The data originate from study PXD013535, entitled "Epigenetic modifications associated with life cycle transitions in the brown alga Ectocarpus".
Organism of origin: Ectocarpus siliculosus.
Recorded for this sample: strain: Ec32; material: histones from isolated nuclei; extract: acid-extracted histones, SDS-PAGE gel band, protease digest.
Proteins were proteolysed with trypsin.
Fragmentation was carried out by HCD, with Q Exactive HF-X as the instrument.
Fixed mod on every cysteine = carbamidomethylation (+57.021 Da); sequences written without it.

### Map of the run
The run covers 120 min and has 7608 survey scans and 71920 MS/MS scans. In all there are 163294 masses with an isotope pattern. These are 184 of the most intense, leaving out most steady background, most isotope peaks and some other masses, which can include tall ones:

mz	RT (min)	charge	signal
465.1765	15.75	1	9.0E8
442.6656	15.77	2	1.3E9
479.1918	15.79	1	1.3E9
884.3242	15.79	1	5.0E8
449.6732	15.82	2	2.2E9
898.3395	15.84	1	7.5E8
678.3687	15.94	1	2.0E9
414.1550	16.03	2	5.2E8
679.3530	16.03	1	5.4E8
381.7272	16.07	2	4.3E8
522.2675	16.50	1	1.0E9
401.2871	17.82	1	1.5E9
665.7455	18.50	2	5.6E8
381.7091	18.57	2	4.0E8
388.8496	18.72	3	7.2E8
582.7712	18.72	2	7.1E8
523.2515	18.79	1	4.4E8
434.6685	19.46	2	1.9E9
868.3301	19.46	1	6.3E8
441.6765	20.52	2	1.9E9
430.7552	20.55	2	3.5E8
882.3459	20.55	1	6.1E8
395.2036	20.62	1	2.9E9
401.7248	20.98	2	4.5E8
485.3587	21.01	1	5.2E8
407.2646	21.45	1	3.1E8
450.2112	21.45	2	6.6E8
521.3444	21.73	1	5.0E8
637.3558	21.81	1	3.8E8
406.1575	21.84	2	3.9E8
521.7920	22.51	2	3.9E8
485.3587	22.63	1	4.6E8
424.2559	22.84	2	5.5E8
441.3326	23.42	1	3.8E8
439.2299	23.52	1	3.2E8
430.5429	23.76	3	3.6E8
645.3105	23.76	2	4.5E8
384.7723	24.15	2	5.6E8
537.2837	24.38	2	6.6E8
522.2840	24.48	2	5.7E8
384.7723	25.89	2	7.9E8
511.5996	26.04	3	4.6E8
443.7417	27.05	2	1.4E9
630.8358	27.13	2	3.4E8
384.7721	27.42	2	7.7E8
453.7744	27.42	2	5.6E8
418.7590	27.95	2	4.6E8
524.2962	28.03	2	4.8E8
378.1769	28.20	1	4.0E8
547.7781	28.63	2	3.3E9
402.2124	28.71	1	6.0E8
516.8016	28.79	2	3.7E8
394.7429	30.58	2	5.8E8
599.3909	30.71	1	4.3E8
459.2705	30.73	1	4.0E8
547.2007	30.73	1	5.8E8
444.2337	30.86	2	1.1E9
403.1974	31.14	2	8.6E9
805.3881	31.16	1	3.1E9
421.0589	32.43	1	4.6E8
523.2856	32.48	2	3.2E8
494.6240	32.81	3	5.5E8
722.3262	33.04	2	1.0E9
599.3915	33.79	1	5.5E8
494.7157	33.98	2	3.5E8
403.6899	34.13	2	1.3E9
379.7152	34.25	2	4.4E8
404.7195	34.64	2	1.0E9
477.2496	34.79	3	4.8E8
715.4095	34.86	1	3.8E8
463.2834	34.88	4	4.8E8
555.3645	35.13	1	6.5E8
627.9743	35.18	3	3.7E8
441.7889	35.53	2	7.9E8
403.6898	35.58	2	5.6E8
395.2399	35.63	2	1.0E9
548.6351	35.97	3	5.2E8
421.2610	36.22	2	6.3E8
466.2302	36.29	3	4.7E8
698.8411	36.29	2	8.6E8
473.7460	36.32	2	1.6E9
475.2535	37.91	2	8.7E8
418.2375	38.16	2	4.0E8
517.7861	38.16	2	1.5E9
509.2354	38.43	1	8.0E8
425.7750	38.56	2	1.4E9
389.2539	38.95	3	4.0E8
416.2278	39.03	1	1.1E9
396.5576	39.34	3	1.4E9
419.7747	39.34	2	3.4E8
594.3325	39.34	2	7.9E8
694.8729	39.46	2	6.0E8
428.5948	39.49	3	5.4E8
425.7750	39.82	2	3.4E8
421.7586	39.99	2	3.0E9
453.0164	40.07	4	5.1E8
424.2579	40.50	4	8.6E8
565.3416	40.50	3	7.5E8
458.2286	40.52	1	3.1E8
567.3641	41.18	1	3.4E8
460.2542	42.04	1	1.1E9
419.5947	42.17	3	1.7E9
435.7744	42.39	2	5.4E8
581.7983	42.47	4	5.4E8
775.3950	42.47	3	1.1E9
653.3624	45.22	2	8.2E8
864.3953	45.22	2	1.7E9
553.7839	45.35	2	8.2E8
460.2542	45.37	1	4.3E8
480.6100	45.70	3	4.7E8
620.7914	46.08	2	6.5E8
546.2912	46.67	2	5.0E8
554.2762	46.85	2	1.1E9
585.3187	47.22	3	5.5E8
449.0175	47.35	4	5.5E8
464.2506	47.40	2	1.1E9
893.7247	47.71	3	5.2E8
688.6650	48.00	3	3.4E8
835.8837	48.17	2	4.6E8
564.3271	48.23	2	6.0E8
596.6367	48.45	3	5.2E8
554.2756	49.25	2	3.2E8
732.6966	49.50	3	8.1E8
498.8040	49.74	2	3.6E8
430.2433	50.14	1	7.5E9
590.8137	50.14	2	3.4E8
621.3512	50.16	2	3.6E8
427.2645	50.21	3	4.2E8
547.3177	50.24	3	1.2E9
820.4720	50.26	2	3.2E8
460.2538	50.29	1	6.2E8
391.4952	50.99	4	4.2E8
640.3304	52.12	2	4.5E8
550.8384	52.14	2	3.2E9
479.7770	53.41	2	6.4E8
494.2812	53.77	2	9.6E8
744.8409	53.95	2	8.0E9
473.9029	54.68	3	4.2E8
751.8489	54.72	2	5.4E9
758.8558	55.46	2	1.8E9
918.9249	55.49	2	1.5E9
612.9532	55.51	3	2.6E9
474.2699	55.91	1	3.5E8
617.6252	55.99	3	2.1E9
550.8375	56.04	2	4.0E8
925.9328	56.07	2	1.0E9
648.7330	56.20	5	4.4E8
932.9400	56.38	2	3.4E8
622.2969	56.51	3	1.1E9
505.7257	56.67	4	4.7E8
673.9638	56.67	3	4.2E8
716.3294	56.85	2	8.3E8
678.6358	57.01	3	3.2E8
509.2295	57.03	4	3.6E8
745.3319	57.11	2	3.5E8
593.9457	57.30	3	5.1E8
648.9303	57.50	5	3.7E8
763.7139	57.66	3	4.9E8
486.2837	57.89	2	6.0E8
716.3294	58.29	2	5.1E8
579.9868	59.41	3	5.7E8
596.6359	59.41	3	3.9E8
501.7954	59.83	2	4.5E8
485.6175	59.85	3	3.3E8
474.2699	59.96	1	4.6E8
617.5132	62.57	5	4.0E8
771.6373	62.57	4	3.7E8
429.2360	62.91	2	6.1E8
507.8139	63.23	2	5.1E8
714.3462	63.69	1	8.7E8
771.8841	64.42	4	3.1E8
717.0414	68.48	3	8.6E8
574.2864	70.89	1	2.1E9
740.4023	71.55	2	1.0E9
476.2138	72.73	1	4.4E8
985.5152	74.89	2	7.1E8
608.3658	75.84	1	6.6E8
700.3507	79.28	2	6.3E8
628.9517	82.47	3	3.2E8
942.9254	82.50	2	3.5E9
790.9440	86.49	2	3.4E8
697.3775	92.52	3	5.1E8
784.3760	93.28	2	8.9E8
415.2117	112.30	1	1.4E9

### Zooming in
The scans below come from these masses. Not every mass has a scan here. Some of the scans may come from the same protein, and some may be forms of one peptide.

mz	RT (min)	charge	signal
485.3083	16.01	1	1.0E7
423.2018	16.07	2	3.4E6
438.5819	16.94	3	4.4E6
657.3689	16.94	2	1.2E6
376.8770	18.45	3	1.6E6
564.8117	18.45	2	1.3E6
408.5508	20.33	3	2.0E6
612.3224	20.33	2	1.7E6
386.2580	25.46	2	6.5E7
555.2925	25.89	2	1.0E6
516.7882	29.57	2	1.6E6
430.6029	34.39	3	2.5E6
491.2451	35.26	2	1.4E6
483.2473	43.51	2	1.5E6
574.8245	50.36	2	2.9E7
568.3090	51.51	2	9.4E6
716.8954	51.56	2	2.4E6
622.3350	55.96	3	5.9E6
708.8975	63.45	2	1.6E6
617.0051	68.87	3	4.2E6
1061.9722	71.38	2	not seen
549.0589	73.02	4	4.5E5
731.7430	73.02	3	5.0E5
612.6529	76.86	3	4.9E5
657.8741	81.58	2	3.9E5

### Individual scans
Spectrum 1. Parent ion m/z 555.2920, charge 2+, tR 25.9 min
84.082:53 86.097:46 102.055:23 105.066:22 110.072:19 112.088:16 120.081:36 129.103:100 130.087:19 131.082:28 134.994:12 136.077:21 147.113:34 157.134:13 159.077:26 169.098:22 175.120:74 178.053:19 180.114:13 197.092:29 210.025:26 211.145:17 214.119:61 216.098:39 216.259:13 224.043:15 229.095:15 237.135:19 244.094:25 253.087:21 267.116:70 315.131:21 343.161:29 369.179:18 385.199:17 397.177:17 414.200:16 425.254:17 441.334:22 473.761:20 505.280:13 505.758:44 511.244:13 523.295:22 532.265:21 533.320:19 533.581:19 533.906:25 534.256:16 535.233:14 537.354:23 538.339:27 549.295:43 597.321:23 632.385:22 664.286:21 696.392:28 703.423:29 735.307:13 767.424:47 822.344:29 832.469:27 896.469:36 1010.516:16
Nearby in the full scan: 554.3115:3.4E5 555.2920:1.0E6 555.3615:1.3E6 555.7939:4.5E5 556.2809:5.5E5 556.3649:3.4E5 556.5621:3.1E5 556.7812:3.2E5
Ion assignments:
mz,ion
147.113,y1
597.321,y4
696.392,y5
767.424,y6
896.469,y7
1010.516,y8
505.758,y8++
214.119,b2
343.161,b3
414.200,b4
129.103,y1-H2O
130.087,y1-NH3
533.320,y4-CH4SO
632.385,y5-CH4SO
703.423,y6-CH4SO
832.469,y7-CH4SO
473.761,y8-CH4SO++
197.092,b2-NH3
397.177,b4-NH3
523.295,precursor-CH4SO++
315.131,int NEA
84.082,imm K-NH3
102.055,imm E
112.088,imm R-NH3
120.081,imm F
ID: VNEAVM(ox)FRK
Probability: 99%
Lower-ranked matches: -
Source protein: Formin-like 1 (FOL1, D7FPH1)

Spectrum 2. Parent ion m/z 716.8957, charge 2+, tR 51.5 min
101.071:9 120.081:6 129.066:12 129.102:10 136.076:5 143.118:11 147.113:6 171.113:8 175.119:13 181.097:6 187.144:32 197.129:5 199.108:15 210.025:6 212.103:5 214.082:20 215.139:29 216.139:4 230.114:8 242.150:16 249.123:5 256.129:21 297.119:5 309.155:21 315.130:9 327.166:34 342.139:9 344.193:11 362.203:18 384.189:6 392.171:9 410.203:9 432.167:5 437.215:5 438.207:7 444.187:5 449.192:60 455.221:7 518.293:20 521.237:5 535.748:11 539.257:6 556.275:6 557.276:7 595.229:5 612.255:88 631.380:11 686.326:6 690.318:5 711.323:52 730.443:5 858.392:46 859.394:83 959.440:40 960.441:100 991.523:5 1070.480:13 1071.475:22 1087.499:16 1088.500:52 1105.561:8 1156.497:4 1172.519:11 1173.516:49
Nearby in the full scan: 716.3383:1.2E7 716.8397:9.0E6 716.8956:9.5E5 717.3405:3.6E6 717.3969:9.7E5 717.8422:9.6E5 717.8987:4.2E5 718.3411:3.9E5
Ion assignments:
mz,ion
147.113,y1
362.203,y3
518.293,y5
631.380,y6
730.443,y7
991.523,y9
1105.561,y10
215.139,b2
129.102,y1-H2O
344.193,y3-H2O
197.129,b2-H2O
187.144,a2
101.071,imm Q
ID: TLINNM(ox)VIGVSQK
Probability: 90%
Lower-ranked matches: -
Source protein: Large ribosomal subunit protein uL6c (rpl6, D1J738)

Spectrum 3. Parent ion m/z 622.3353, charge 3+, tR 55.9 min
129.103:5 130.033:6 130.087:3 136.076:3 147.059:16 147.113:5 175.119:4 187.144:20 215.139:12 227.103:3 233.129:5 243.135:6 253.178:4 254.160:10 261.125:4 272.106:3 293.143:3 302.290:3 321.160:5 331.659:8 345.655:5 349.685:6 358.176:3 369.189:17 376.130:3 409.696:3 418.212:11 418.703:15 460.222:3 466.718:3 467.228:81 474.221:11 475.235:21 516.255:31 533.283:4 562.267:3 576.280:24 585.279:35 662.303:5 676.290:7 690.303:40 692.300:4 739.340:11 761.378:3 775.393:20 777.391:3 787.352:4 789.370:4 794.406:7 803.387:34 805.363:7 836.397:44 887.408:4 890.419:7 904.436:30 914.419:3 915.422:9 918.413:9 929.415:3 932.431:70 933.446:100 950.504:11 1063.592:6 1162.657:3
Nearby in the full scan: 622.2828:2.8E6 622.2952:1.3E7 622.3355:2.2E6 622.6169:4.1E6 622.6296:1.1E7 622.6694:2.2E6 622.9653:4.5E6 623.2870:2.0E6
Relative to scan 2, this peptide measures about 432.21 Da heavier. The peaks in common include scan 2's b2. Shifted by that mass: scan 2's y3 to 794.406 (y6 here), y5 to 950.504 (y8 here), y6 to 1063.592 (y9 here), y7 to 1162.657 (y10 here).
Ion assignments:
mz,ion
175.119,y1
794.406,y6
950.504,y8
1063.592,y9
1162.657,y10
215.139,b2
777.391,y6-NH3
187.144,a2
ID: TLINNM(ox)VIGVSQKFER
Probability: 90%
Lower-ranked matches: -
Source protein: Large ribosomal subunit protein uL6c (rpl6, D1J738)

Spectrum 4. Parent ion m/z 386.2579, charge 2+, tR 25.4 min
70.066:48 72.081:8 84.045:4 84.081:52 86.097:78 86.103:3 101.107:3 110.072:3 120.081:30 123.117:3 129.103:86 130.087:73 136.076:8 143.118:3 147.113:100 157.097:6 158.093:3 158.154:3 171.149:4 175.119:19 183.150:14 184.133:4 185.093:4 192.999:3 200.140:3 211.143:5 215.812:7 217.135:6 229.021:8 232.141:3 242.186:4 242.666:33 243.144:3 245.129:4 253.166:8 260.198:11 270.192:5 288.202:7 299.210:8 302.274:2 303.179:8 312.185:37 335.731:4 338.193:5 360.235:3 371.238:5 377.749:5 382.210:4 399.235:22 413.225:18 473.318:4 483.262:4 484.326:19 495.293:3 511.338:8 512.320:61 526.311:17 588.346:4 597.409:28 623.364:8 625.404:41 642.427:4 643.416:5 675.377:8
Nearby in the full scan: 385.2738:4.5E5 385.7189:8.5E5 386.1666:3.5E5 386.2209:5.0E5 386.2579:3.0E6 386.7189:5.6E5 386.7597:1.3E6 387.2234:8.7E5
Ion assignments:
mz,ion
147.113,y1
260.198,y2
643.416,y6
200.140,b2
299.210,b3
512.320,b5
625.404,b6
129.103,y1-H2O
130.087,y1-NH3
242.186,y2-H2O
495.293,b5-NH3
101.107,a1
484.326,a5
597.409,a6
377.749,precursor-NH3++
72.081,imm V
84.081,imm K-NH3
86.097,imm L/I
ID: KAVNVIK
Probability: 55%
Lower-ranked matches: -
Source protein: Calmodulin (Esi_0071_0045, D7G628), if the peptide is right

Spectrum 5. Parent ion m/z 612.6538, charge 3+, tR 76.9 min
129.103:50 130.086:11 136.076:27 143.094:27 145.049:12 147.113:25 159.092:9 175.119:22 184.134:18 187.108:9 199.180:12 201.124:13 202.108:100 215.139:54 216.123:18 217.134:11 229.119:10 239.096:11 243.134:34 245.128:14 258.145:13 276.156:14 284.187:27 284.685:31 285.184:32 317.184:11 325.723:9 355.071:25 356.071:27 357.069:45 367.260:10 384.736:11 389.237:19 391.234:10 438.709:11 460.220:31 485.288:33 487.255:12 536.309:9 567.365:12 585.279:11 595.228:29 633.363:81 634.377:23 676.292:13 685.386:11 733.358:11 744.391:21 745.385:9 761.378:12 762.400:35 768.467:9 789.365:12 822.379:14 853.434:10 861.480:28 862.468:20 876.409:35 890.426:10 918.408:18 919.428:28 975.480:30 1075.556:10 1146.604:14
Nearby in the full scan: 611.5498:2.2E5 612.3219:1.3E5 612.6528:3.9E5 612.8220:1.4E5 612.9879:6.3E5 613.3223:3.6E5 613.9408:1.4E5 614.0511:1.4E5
Ion assignments:
mz,ion
147.113,y1
276.156,y2
389.237,y3
536.309,y4
633.363,y5
317.184,y5++
762.400,y6
861.480,y7
1075.556,y9
1146.604,y10
243.134,b2
761.378,b7
876.409,b8
438.709,b8++
975.480,b9
129.103,y1-H2O
130.086,y1-NH3
258.145,y2-H2O
744.391,y6-H2O
745.385,y6-NH3
215.139,a2
487.255,int EPFL
ID: LEGDKFADVVEPFLEK
Probability: 99%
Lower-ranked matches: -
Source protein: Formin-like 1 (FOL1, D7FPH1)

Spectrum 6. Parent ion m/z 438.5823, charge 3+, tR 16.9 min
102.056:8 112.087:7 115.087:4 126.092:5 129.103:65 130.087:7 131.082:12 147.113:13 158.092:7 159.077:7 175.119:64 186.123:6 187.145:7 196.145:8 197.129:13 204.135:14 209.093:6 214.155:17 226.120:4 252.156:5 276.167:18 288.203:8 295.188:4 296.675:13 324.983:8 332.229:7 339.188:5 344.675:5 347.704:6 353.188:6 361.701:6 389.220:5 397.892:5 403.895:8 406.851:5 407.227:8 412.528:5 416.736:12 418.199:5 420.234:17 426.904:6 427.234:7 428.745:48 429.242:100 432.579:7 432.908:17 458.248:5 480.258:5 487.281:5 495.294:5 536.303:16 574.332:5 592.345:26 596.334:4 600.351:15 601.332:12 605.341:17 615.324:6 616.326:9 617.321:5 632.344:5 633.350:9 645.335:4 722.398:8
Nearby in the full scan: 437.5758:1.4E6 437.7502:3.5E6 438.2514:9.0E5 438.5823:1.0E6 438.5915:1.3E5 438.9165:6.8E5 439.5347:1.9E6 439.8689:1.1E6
Ion assignments:
mz,ion
147.113,y1
204.135,y2
332.229,y3
495.294,y4
592.345,y5
296.675,y5++
458.248,y8++
536.303,y9++
600.351,y10++
722.398,b6
361.701,b6++
129.103,y1-H2O
130.087,y1-NH3
186.123,y2-H2O
226.120,b2-NH3
353.188,b6-NH3++
432.579,precursor-H2O+++
432.908,precursor-NH3+++
389.220,int PYK
480.258,int RPPE
102.056,imm E
112.087,imm R-NH3
ID: NKRPPEPYKGK
Probability: 99%
Lower-ranked matches: -
Source protein: Large ribosomal subunit protein uL6c (rpl6, D1J738)

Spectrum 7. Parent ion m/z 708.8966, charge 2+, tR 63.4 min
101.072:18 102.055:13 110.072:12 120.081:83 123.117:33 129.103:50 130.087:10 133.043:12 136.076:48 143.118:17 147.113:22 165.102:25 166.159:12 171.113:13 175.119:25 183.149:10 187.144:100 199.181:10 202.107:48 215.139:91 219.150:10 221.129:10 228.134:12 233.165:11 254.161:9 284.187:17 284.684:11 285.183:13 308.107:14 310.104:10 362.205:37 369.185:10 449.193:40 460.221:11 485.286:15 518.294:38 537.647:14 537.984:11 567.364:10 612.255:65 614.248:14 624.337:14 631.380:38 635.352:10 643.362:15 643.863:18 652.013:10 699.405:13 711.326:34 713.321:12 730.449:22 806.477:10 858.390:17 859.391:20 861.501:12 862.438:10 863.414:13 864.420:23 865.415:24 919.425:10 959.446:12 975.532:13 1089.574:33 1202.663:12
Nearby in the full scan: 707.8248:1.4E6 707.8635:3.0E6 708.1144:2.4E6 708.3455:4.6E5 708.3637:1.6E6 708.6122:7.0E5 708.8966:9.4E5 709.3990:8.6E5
Compared with scan 2, the neutral mass is about 16.00 Da lighter. The peaks in common include scan 2's b2, y1, y3, y5, y6 and y7. Moved by the same mass: that scan's y9 to 975.532, y10 to 1089.574.
Ion assignments:
mz,ion
147.113,y1
362.205,y3
518.294,y5
631.380,y6
730.449,y7
975.532,y9
1089.574,y10
1202.663,y11
215.139,b2
129.103,y1-H2O
130.087,y1-NH3
187.144,a2
101.072,imm Q
ID: TLINNMVIGVSQK
Probability: 99%
Lower-ranked matches: -
Source protein: Large ribosomal subunit protein uL6c (rpl6, D1J738)

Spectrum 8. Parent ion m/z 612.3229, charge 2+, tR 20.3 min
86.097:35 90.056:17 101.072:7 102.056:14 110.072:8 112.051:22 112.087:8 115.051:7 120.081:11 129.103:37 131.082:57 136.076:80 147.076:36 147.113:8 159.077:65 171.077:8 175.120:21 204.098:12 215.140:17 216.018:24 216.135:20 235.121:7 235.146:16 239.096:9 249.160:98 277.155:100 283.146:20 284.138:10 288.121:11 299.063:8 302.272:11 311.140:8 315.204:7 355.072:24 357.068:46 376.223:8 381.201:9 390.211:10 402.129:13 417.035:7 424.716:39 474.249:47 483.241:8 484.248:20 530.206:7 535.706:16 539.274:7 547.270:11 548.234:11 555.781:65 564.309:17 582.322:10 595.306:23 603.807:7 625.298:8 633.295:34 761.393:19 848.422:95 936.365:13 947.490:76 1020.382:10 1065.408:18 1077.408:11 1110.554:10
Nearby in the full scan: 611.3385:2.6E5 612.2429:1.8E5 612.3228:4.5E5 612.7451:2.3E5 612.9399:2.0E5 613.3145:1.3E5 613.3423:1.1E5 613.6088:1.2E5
Ion assignments:
mz,ion
175.120,y1
390.211,y3
633.295,y5
761.393,y6
381.201,y6++
848.422,y7
424.716,y7++
947.490,y8
474.249,y8++
1110.554,y9
555.781,y9++
277.155,b2
376.223,b3
547.270,y9-NH3++
249.160,a2
603.807,precursor-NH3++
216.135,int SK
315.204,int VSK
86.097,imm L/I
102.056,imm E
112.087,imm R-NH3
136.076,imm Y
ID: IYVSKNENTR
Probability: 99%
Lower-ranked matches: -
Source protein: Large ribosomal subunit protein uL6c (rpl6, D1J738)

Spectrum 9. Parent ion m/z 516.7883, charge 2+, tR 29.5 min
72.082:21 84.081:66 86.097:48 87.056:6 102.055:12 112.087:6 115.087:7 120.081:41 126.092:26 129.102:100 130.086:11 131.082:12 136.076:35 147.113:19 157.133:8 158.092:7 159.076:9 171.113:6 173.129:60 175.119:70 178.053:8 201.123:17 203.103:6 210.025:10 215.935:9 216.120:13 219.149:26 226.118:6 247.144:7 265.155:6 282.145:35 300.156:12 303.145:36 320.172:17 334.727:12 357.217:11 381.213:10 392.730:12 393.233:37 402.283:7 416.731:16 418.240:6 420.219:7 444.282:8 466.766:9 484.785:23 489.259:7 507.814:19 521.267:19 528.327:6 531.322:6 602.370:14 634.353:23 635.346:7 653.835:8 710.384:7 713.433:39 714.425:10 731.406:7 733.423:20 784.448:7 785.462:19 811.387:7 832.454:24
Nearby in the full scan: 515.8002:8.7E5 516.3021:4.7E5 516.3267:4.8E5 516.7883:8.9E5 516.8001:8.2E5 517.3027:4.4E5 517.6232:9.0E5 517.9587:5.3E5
Ion assignments:
mz,ion
175.119,y1
418.240,y3
531.322,y4
731.406,y6
832.454,y7
416.731,y7++
201.123,b2
158.092,y1-NH3
173.129,a2
84.081,imm K-NH3
86.097,imm L/I
102.055,imm E
112.087,imm R-NH3
ID: SITEALKDR
Probability: 99%
Lower-ranked matches: -
Source protein: C2 domain-containing protein (Esi_0008_0201, D7G742)

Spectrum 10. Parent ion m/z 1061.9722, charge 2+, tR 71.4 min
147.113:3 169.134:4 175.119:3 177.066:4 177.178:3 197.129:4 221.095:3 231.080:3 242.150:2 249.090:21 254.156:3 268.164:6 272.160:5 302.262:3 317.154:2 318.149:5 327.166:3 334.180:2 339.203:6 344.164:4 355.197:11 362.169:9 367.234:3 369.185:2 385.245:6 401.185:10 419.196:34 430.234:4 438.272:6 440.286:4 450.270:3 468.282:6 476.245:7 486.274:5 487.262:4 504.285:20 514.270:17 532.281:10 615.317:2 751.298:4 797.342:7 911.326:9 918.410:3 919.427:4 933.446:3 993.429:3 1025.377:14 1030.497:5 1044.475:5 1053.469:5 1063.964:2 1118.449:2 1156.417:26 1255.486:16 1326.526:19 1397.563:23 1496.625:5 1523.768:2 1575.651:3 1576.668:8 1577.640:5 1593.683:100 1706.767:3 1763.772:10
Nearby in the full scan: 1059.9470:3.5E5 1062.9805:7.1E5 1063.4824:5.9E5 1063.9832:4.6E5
Ion assignments: no ion series assigned
ID: unidentified

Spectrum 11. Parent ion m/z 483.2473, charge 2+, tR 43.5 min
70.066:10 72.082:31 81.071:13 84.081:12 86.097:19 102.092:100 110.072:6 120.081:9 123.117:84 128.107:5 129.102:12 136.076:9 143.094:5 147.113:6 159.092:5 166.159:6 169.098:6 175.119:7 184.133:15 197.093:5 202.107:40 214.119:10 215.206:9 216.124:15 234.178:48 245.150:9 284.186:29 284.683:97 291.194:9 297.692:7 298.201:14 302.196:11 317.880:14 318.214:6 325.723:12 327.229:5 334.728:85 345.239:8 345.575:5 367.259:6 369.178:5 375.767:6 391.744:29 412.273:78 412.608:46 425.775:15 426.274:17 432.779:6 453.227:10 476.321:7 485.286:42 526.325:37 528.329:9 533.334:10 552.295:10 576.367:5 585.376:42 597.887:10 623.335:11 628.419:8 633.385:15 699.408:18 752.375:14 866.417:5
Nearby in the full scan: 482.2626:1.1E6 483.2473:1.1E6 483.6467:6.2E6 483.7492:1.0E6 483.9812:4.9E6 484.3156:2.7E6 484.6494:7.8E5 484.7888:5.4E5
Relative to scan 1, the neutral mass is about 144.09 Da lighter. Shared peaks include scan 1's b2. Shifted by that mass: scan 1's y4 to 453.227 (y3 here), y5 to 552.295 (y4 here), y6 to 623.335 (y5 here), y7 to 752.375 (y6 here), y8 to 866.417 (y7 here).
Ion assignments:
mz,ion
175.119,y1
453.227,y3
552.295,y4
623.335,y5
752.375,y6
866.417,y7
214.119,b2
197.093,b2-NH3
72.082,imm V
120.081,imm F
ID: VNEAVMFR
Probability: 90%
Lower-ranked matches: -
Source protein: Formin-like 1 (FOL1, D7FPH1)

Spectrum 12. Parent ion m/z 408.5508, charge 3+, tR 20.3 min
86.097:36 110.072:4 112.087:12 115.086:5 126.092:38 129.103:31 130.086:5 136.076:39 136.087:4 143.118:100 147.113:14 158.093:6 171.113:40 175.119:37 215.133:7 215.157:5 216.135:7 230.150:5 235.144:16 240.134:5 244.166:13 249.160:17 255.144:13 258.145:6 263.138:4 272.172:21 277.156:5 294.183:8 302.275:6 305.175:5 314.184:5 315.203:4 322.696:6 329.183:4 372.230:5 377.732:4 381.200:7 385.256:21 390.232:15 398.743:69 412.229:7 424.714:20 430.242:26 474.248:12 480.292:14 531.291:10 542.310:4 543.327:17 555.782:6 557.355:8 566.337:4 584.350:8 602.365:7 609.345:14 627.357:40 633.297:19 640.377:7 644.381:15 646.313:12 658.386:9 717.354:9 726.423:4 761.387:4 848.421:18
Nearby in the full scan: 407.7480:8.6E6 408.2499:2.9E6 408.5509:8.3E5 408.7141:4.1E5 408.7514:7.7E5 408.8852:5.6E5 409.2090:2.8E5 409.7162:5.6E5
Same neutral mass as scan 8, at another charge and at about the same time. Recurring here: that scan's y1, y5, y6, y6++, y7, y7++, y8++ and y9++.
Ion assignments:
mz,ion
175.119,y1
633.297,y5
761.387,y6
381.200,y6++
848.421,y7
424.714,y7++
474.248,y8++
555.782,y9++
277.156,b2
158.093,y1-NH3
249.160,a2
315.203,int VSK
86.097,imm L/I
112.087,imm R-NH3
136.076,imm Y
ID: IYVSKNENTR
Probability: 99%
Lower-ranked matches: -
Source protein: Large ribosomal subunit protein uL6c (rpl6, D1J738)

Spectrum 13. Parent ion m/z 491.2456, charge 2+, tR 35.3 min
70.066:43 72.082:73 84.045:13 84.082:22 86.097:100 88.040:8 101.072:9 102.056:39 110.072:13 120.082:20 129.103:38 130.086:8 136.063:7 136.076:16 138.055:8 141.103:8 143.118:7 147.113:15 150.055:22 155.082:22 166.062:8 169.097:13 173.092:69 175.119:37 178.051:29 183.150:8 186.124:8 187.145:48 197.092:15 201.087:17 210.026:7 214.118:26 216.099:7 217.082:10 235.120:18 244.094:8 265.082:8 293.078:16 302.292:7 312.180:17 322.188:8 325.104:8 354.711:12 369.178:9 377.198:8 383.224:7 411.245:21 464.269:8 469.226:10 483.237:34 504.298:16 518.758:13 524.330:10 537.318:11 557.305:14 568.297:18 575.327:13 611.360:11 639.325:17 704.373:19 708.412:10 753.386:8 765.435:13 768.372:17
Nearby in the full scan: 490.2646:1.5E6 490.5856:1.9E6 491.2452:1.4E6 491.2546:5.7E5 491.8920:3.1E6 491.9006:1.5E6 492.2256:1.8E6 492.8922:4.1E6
Compared with scan 11, the neutral mass is about 16.00 Da heavier. Shared peaks include that scan's b2 and y1. Moved by the same mass: scan 11's y3 to 469.226, y4 to 568.297, y5 to 639.325, y6 to 768.372.
Ion assignments:
mz,ion
175.119,y1
322.188,y2
469.226,y3
568.297,y4
639.325,y5
768.372,y6
214.118,b2
575.327,y5-CH4SO
704.373,y6-CH4SO
197.092,b2-NH3
186.124,a2
72.082,imm V
84.045,imm E-H2O
102.056,imm E
120.082,imm F
ID: VNEAVM(ox)FR
Probability: 99%
Lower-ranked matches: -
Source protein: Formin-like 1 (FOL1, D7FPH1)

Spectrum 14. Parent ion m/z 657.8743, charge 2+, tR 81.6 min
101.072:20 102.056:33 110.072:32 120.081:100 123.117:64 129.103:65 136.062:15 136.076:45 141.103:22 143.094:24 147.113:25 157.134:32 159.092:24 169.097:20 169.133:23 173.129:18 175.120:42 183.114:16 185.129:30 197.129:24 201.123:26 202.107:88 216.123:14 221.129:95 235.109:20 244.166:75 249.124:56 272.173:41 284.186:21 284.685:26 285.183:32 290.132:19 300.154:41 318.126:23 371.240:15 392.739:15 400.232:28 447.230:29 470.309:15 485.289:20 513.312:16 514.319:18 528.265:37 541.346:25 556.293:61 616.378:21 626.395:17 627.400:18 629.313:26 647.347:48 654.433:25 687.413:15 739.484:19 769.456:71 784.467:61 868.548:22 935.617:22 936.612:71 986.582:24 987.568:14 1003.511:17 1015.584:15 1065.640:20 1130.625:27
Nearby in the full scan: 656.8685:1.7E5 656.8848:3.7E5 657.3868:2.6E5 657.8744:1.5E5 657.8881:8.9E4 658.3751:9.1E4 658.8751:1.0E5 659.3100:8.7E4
Ion assignments:
mz,ion
175.120,y1
272.173,y2
371.240,y3
470.309,y4
541.346,y5
654.433,y6
769.456,y7
1015.584,y9
1130.625,y10
185.129,b2
300.154,b3
447.230,b4
157.134,a2
120.081,imm F
ID: LADFVDLAVVPR
Probability: 99%
Lower-ranked matches: -
Source protein: Myst-related protein (Esi_0194_0017, D7FPM2)
Probably co-isolated: TFEPVLLLGPAR (2+, m/z 656.88): b2 249.124, y4 400.232, y5 513.312, y6 626.395, y7 739.484

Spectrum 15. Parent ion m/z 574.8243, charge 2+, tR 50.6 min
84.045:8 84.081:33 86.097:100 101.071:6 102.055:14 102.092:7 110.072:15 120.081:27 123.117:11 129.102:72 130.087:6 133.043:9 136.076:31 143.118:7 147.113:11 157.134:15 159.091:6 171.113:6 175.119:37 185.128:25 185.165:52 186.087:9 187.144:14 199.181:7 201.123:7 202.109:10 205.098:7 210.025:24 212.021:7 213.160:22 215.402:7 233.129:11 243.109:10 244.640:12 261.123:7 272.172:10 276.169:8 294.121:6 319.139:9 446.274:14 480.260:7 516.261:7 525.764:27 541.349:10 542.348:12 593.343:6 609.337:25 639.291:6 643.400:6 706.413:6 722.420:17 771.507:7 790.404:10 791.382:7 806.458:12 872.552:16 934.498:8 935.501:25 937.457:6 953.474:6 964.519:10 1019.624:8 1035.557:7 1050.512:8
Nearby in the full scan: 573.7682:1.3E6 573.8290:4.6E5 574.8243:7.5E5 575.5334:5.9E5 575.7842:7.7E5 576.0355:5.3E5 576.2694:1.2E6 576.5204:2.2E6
Ion assignments:
mz,ion
175.119,y1
276.169,y2
446.274,y4
609.337,y5
722.420,y6
964.519,y8
1035.557,y9
185.128,b2
157.134,a2
84.045,imm Q-NH3
86.097,imm L/I
101.071,imm Q
136.076,imm Y
ID: IANQLYGLTR
Probability: 99%
Lower-ranked matches: -
Source protein: Large ribosomal subunit protein uL6c (rpl6, D1J738)

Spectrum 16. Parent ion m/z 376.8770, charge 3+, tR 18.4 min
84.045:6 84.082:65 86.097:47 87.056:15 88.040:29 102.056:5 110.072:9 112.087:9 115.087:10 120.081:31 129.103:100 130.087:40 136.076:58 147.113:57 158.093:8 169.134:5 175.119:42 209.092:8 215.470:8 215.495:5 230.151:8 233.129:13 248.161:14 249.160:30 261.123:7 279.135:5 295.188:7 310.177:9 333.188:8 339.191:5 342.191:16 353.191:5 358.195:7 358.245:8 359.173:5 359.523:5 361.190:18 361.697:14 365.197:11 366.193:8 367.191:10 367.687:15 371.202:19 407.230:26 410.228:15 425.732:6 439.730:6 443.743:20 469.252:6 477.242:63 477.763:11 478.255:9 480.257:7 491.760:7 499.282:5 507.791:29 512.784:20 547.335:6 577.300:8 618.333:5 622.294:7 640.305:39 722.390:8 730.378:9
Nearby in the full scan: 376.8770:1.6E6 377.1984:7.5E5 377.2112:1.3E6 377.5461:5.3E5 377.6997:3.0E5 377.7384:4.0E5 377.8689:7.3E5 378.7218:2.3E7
Against scan 6, this peptide measures about 185.12 Da lighter. The peaks in common include scan 6's b6, b6++ and y1. Shifted by that mass, divided by the ion's charge: that scan's y4 to 310.177 (y2 here), y5 to 407.230 (y3 here), y9++ to 443.743 (y7++ here), y10++ to 507.791 (y8++ here).
Ion assignments:
mz,ion
147.113,y1
310.177,y2
407.230,y3
730.378,y6
443.743,y7++
507.791,y8++
722.390,b6
361.697,b6++
410.228,b7++
491.760,b8++
129.103,y1-H2O
130.087,y1-NH3
499.282,y8-NH3++
353.191,b6-NH3++
87.056,a1
371.202,precursor-NH3+++
480.257,int RPPE
84.045,imm E-H2O
84.082,imm K-NH3
102.056,imm E
112.087,imm R-NH3
136.076,imm Y
ID: NKRPPEPYK
Probability: 99%
Lower-ranked matches: -
Source protein: Large ribosomal subunit protein uL6c (rpl6, D1J738)

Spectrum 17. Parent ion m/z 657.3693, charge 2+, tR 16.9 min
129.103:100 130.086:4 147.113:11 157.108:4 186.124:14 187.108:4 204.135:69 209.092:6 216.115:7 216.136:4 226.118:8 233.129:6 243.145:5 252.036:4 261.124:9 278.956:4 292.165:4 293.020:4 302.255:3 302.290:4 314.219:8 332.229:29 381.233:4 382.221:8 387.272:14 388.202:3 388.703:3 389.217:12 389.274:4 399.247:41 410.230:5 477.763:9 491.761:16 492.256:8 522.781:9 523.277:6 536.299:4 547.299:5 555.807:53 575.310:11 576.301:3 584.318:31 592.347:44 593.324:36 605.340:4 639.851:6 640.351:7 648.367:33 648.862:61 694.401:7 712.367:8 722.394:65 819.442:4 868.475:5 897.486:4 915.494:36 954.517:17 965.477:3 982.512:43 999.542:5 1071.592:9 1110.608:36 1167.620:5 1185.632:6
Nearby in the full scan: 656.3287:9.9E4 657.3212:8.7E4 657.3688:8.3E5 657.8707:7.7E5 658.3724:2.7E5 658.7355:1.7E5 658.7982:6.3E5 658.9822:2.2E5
Same neutral mass as scan 6, in a different charge state and at about the same time. The peaks in common include that scan's b6, y1, y2, y3, y5 and y9++.
Ion assignments:
mz,ion
147.113,y1
204.135,y2
332.229,y3
592.347,y5
915.494,y8
1071.592,y9
536.299,y9++
243.145,b2
399.247,b3
722.394,b6
819.442,b7
410.230,b7++
982.512,b8
491.761,b8++
1110.608,b9
555.807,b9++
1167.620,b10
584.318,b10++
129.103,y1-H2O
130.086,y1-NH3
186.124,y2-H2O
187.108,y2-NH3
314.219,y3-H2O
897.486,y8-H2O
226.118,b2-NH3
381.233,b3-H2O
382.221,b3-NH3
965.477,b8-NH3
547.299,b9-NH3++
694.401,a6
954.517,a8
648.367,precursor-H2O++
648.862,precursor-NH3++
233.129,int PY-CO
261.124,int PY
292.165,int YK
389.217,int PYK
712.367,int PPEPYK
ID: NKRPPEPYKGK
Probability: 98%
Lower-ranked matches: -
Source protein: Large ribosomal subunit protein uL6c (rpl6, D1J738)

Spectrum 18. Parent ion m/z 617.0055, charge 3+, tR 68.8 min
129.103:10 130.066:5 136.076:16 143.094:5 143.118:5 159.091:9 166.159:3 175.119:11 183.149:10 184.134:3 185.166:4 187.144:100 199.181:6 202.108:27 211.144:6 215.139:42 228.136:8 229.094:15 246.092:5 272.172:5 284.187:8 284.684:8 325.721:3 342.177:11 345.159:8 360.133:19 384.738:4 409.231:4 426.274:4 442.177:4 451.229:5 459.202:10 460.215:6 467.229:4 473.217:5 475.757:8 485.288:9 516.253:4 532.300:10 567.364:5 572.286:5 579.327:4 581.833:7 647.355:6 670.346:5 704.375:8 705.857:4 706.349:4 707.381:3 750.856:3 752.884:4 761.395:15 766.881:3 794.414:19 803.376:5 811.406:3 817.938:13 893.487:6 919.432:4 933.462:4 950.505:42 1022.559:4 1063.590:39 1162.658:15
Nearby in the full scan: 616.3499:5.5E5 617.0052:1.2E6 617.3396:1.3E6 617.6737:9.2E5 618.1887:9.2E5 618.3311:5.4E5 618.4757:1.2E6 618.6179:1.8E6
Against scan 3, this peptide measures about 15.99 Da lighter. The peaks in common include that scan's b2, y1, y6, y8, y9 and y10.
Ion assignments:
mz,ion
175.119,y1
451.229,y3
579.327,y4
707.381,y5
794.414,y6
893.487,y7
950.505,y8
475.757,y8++
1063.590,y9
532.300,y9++
1162.658,y10
581.833,y10++
647.355,y11++
704.375,y12++
761.395,y13++
817.938,y14++
215.139,b2
752.884,y13-NH3++
187.144,a2
228.136,int IN
229.094,int NN
246.092,int NM
342.177,int INN
345.159,int NMV
360.133,int NNM
459.202,int NNMV
473.217,int INNM
ID: TLINNMVIGVSQKFER
Probability: 99%
Lower-ranked matches: -
Source protein: Large ribosomal subunit protein uL6c (rpl6, D1J738)

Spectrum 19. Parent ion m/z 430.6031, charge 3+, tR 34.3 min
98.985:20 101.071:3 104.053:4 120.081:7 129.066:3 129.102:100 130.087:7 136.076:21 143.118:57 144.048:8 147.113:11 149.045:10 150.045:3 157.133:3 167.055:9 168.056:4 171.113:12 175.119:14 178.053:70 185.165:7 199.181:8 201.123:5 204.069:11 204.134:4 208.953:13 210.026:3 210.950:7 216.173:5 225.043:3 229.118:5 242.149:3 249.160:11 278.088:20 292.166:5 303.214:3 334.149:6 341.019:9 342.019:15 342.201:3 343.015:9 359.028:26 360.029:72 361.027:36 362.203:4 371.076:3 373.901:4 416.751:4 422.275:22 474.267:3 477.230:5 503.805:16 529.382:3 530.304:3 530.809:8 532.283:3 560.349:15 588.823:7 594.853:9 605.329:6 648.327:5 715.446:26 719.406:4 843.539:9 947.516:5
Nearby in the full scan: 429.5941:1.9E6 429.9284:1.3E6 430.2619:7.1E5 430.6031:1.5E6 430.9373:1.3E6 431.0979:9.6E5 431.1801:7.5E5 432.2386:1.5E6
Ion assignments:
mz,ion
175.119,y1
303.214,y2
529.382,y4
715.446,y6
843.539,y7
422.275,y7++
503.805,y8++
560.349,y9++
373.901,y9+++
171.113,b2
143.118,a2
136.076,imm Y
ID: GILYKGEIIKR
Probability: 99%
Lower-ranked matches: -
Source protein: Large ribosomal subunit protein uL6c (rpl6, D1J738)

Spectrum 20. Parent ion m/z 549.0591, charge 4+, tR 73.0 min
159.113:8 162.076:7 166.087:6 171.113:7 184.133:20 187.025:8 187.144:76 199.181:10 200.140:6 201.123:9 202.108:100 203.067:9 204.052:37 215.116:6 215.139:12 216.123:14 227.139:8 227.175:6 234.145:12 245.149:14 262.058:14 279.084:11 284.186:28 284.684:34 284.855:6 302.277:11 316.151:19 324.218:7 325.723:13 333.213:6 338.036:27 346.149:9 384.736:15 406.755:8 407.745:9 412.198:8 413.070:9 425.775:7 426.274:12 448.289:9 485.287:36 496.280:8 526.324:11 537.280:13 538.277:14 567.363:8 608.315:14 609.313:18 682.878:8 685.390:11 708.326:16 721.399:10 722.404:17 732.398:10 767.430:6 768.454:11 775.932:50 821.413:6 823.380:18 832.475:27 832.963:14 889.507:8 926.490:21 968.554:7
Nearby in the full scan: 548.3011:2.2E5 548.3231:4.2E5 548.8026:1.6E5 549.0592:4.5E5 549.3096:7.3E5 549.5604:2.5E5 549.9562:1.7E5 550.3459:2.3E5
Ion assignments:
mz,ion
234.145,y2
333.213,y3
496.280,y4
682.878,y11++
775.932,y13++
832.475,y14++
215.139,b2
187.144,a2
316.151,int ISD
ID: TISDLISVELRDNKIYVSK
Probability: 90%
Lower-ranked matches: -
Source protein: Large ribosomal subunit protein uL6c (rpl6, D1J738)

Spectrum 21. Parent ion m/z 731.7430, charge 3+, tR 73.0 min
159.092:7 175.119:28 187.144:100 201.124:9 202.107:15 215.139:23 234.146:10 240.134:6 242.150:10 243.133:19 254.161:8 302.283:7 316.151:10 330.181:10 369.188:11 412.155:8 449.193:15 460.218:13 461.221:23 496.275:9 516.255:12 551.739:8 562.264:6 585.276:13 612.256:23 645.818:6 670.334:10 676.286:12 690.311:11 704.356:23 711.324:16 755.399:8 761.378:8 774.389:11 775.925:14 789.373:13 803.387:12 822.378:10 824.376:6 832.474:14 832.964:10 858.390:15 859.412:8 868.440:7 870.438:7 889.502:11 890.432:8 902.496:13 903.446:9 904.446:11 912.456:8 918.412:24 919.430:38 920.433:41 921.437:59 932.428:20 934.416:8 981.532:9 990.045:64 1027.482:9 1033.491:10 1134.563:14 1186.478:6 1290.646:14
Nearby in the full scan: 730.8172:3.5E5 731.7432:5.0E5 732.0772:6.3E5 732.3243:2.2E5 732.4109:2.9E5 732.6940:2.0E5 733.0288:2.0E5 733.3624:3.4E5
Same neutral mass as scan 20, in a different charge state and at about the same time. Recurring here: scan 20's b2, y2, y4, y13++ and y14++.
Ion assignments:
mz,ion
234.146,y2
496.275,y4
775.925,y13++
832.474,y14++
990.045,y17++
215.139,b2
981.532,y17-NH3++
187.144,a2
316.151,int ISD
ID: TISDLISVELRDNKIYVSK
Probability: 90%
Lower-ranked matches: -
Source protein: Large ribosomal subunit protein uL6c (rpl6, D1J738)

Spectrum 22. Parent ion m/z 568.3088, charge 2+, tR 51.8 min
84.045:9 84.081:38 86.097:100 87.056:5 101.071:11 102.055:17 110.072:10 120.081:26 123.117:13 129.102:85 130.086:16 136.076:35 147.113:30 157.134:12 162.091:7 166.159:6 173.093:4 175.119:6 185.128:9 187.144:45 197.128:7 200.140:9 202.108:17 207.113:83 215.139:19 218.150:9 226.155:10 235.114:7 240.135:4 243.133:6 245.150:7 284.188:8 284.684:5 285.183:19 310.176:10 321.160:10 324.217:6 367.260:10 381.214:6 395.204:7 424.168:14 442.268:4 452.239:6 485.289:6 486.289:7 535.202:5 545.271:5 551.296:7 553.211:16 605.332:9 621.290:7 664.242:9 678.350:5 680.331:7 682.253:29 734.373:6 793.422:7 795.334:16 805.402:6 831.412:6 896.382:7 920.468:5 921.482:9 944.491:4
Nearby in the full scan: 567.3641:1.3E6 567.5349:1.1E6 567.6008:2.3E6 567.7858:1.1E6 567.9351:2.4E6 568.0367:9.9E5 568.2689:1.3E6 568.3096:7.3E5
Ion assignments:
mz,ion
175.119,y1
395.204,y3
551.296,y5
680.331,y6
793.422,y7
921.482,y8
215.139,b2
321.160,y2-NH3
452.239,y8-H2O++
197.128,b2-H2O
187.144,a2
84.045,imm E-H2O
86.097,imm L/I
101.071,imm Q
102.055,imm E
136.076,imm Y
ID: TLQLEGVGYR
Probability: 99%
Lower-ranked matches: -
Source protein: Large ribosomal subunit protein uL6c (rpl6, D1J738)

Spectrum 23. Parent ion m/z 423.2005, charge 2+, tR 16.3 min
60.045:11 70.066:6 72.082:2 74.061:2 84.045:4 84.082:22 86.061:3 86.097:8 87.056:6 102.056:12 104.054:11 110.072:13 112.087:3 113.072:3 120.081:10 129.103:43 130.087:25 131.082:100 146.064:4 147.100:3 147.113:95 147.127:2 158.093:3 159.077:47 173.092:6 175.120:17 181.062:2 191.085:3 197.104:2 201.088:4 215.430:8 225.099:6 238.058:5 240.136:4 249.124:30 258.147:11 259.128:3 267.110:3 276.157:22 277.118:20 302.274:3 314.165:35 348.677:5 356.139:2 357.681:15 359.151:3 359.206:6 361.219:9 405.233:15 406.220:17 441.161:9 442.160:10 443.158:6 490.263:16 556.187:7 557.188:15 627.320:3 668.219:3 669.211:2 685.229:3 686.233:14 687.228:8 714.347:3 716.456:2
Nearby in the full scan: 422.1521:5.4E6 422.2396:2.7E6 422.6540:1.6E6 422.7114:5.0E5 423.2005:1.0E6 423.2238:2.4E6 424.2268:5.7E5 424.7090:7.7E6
Ion assignments: no ion series assigned
ID: none found

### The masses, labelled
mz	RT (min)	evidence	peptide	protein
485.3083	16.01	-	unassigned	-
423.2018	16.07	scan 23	unassigned	-
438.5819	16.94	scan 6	NKRPPEPYKGK	rpl6
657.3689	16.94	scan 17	NKRPPEPYKGK	rpl6
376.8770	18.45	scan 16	NKRPPEPYK	rpl6
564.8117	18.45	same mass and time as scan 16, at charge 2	NKRPPEPYK	rpl6
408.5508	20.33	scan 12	IYVSKNENTR	rpl6
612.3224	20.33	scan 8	IYVSKNENTR	rpl6
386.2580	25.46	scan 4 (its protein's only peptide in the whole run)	KAVNVIK (uncertain)	Calmodulin (D7G628), if the peptide is right (rests on one peptide)
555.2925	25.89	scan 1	VNEAVM(ox)FRK	FOL1
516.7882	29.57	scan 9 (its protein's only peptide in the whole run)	SITEALKDR	C2 domain-containing protein (D7G742) (rests on one peptide)
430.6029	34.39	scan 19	GILYKGEIIKR	rpl6
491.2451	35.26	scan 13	VNEAVM(ox)FR	FOL1
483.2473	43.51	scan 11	VNEAVMFR	FOL1
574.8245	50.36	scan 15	IANQLYGLTR	rpl6
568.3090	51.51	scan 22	TLQLEGVGYR	rpl6
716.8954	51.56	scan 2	TLINNM(ox)VIGVSQK	rpl6
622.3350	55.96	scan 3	TLINNM(ox)VIGVSQKFER	rpl6
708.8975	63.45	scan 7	TLINNMVIGVSQK	rpl6
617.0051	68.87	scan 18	TLINNMVIGVSQKFER	rpl6
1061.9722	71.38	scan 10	unassigned	-
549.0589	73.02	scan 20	TISDLISVELRDNKIYVSK	rpl6
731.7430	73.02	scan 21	TISDLISVELRDNKIYVSK	rpl6
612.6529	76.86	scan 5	LEGDKFADVVEPFLEK	FOL1
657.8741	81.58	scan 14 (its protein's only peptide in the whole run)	LADFVDLAVVPR	Myst-related protein (D7FPM2) (rests on one peptide)

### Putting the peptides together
- Scans 1, 5, 11 and 13: 3 peptides of Formin-like 1 (FOL1, D7FPH1). These scans cover residues 1018-1033 and 1235-1243 of its 1312 residues.
- Scans 2, 3, 6, 7, 8, 12, 15, 16, 17, 18, 19, 20, 21 and 22: 9 peptides of Large ribosomal subunit protein uL6c (rpl6, D1J738). These scans cover residues 36-95 and 150-171 of its 178 residues.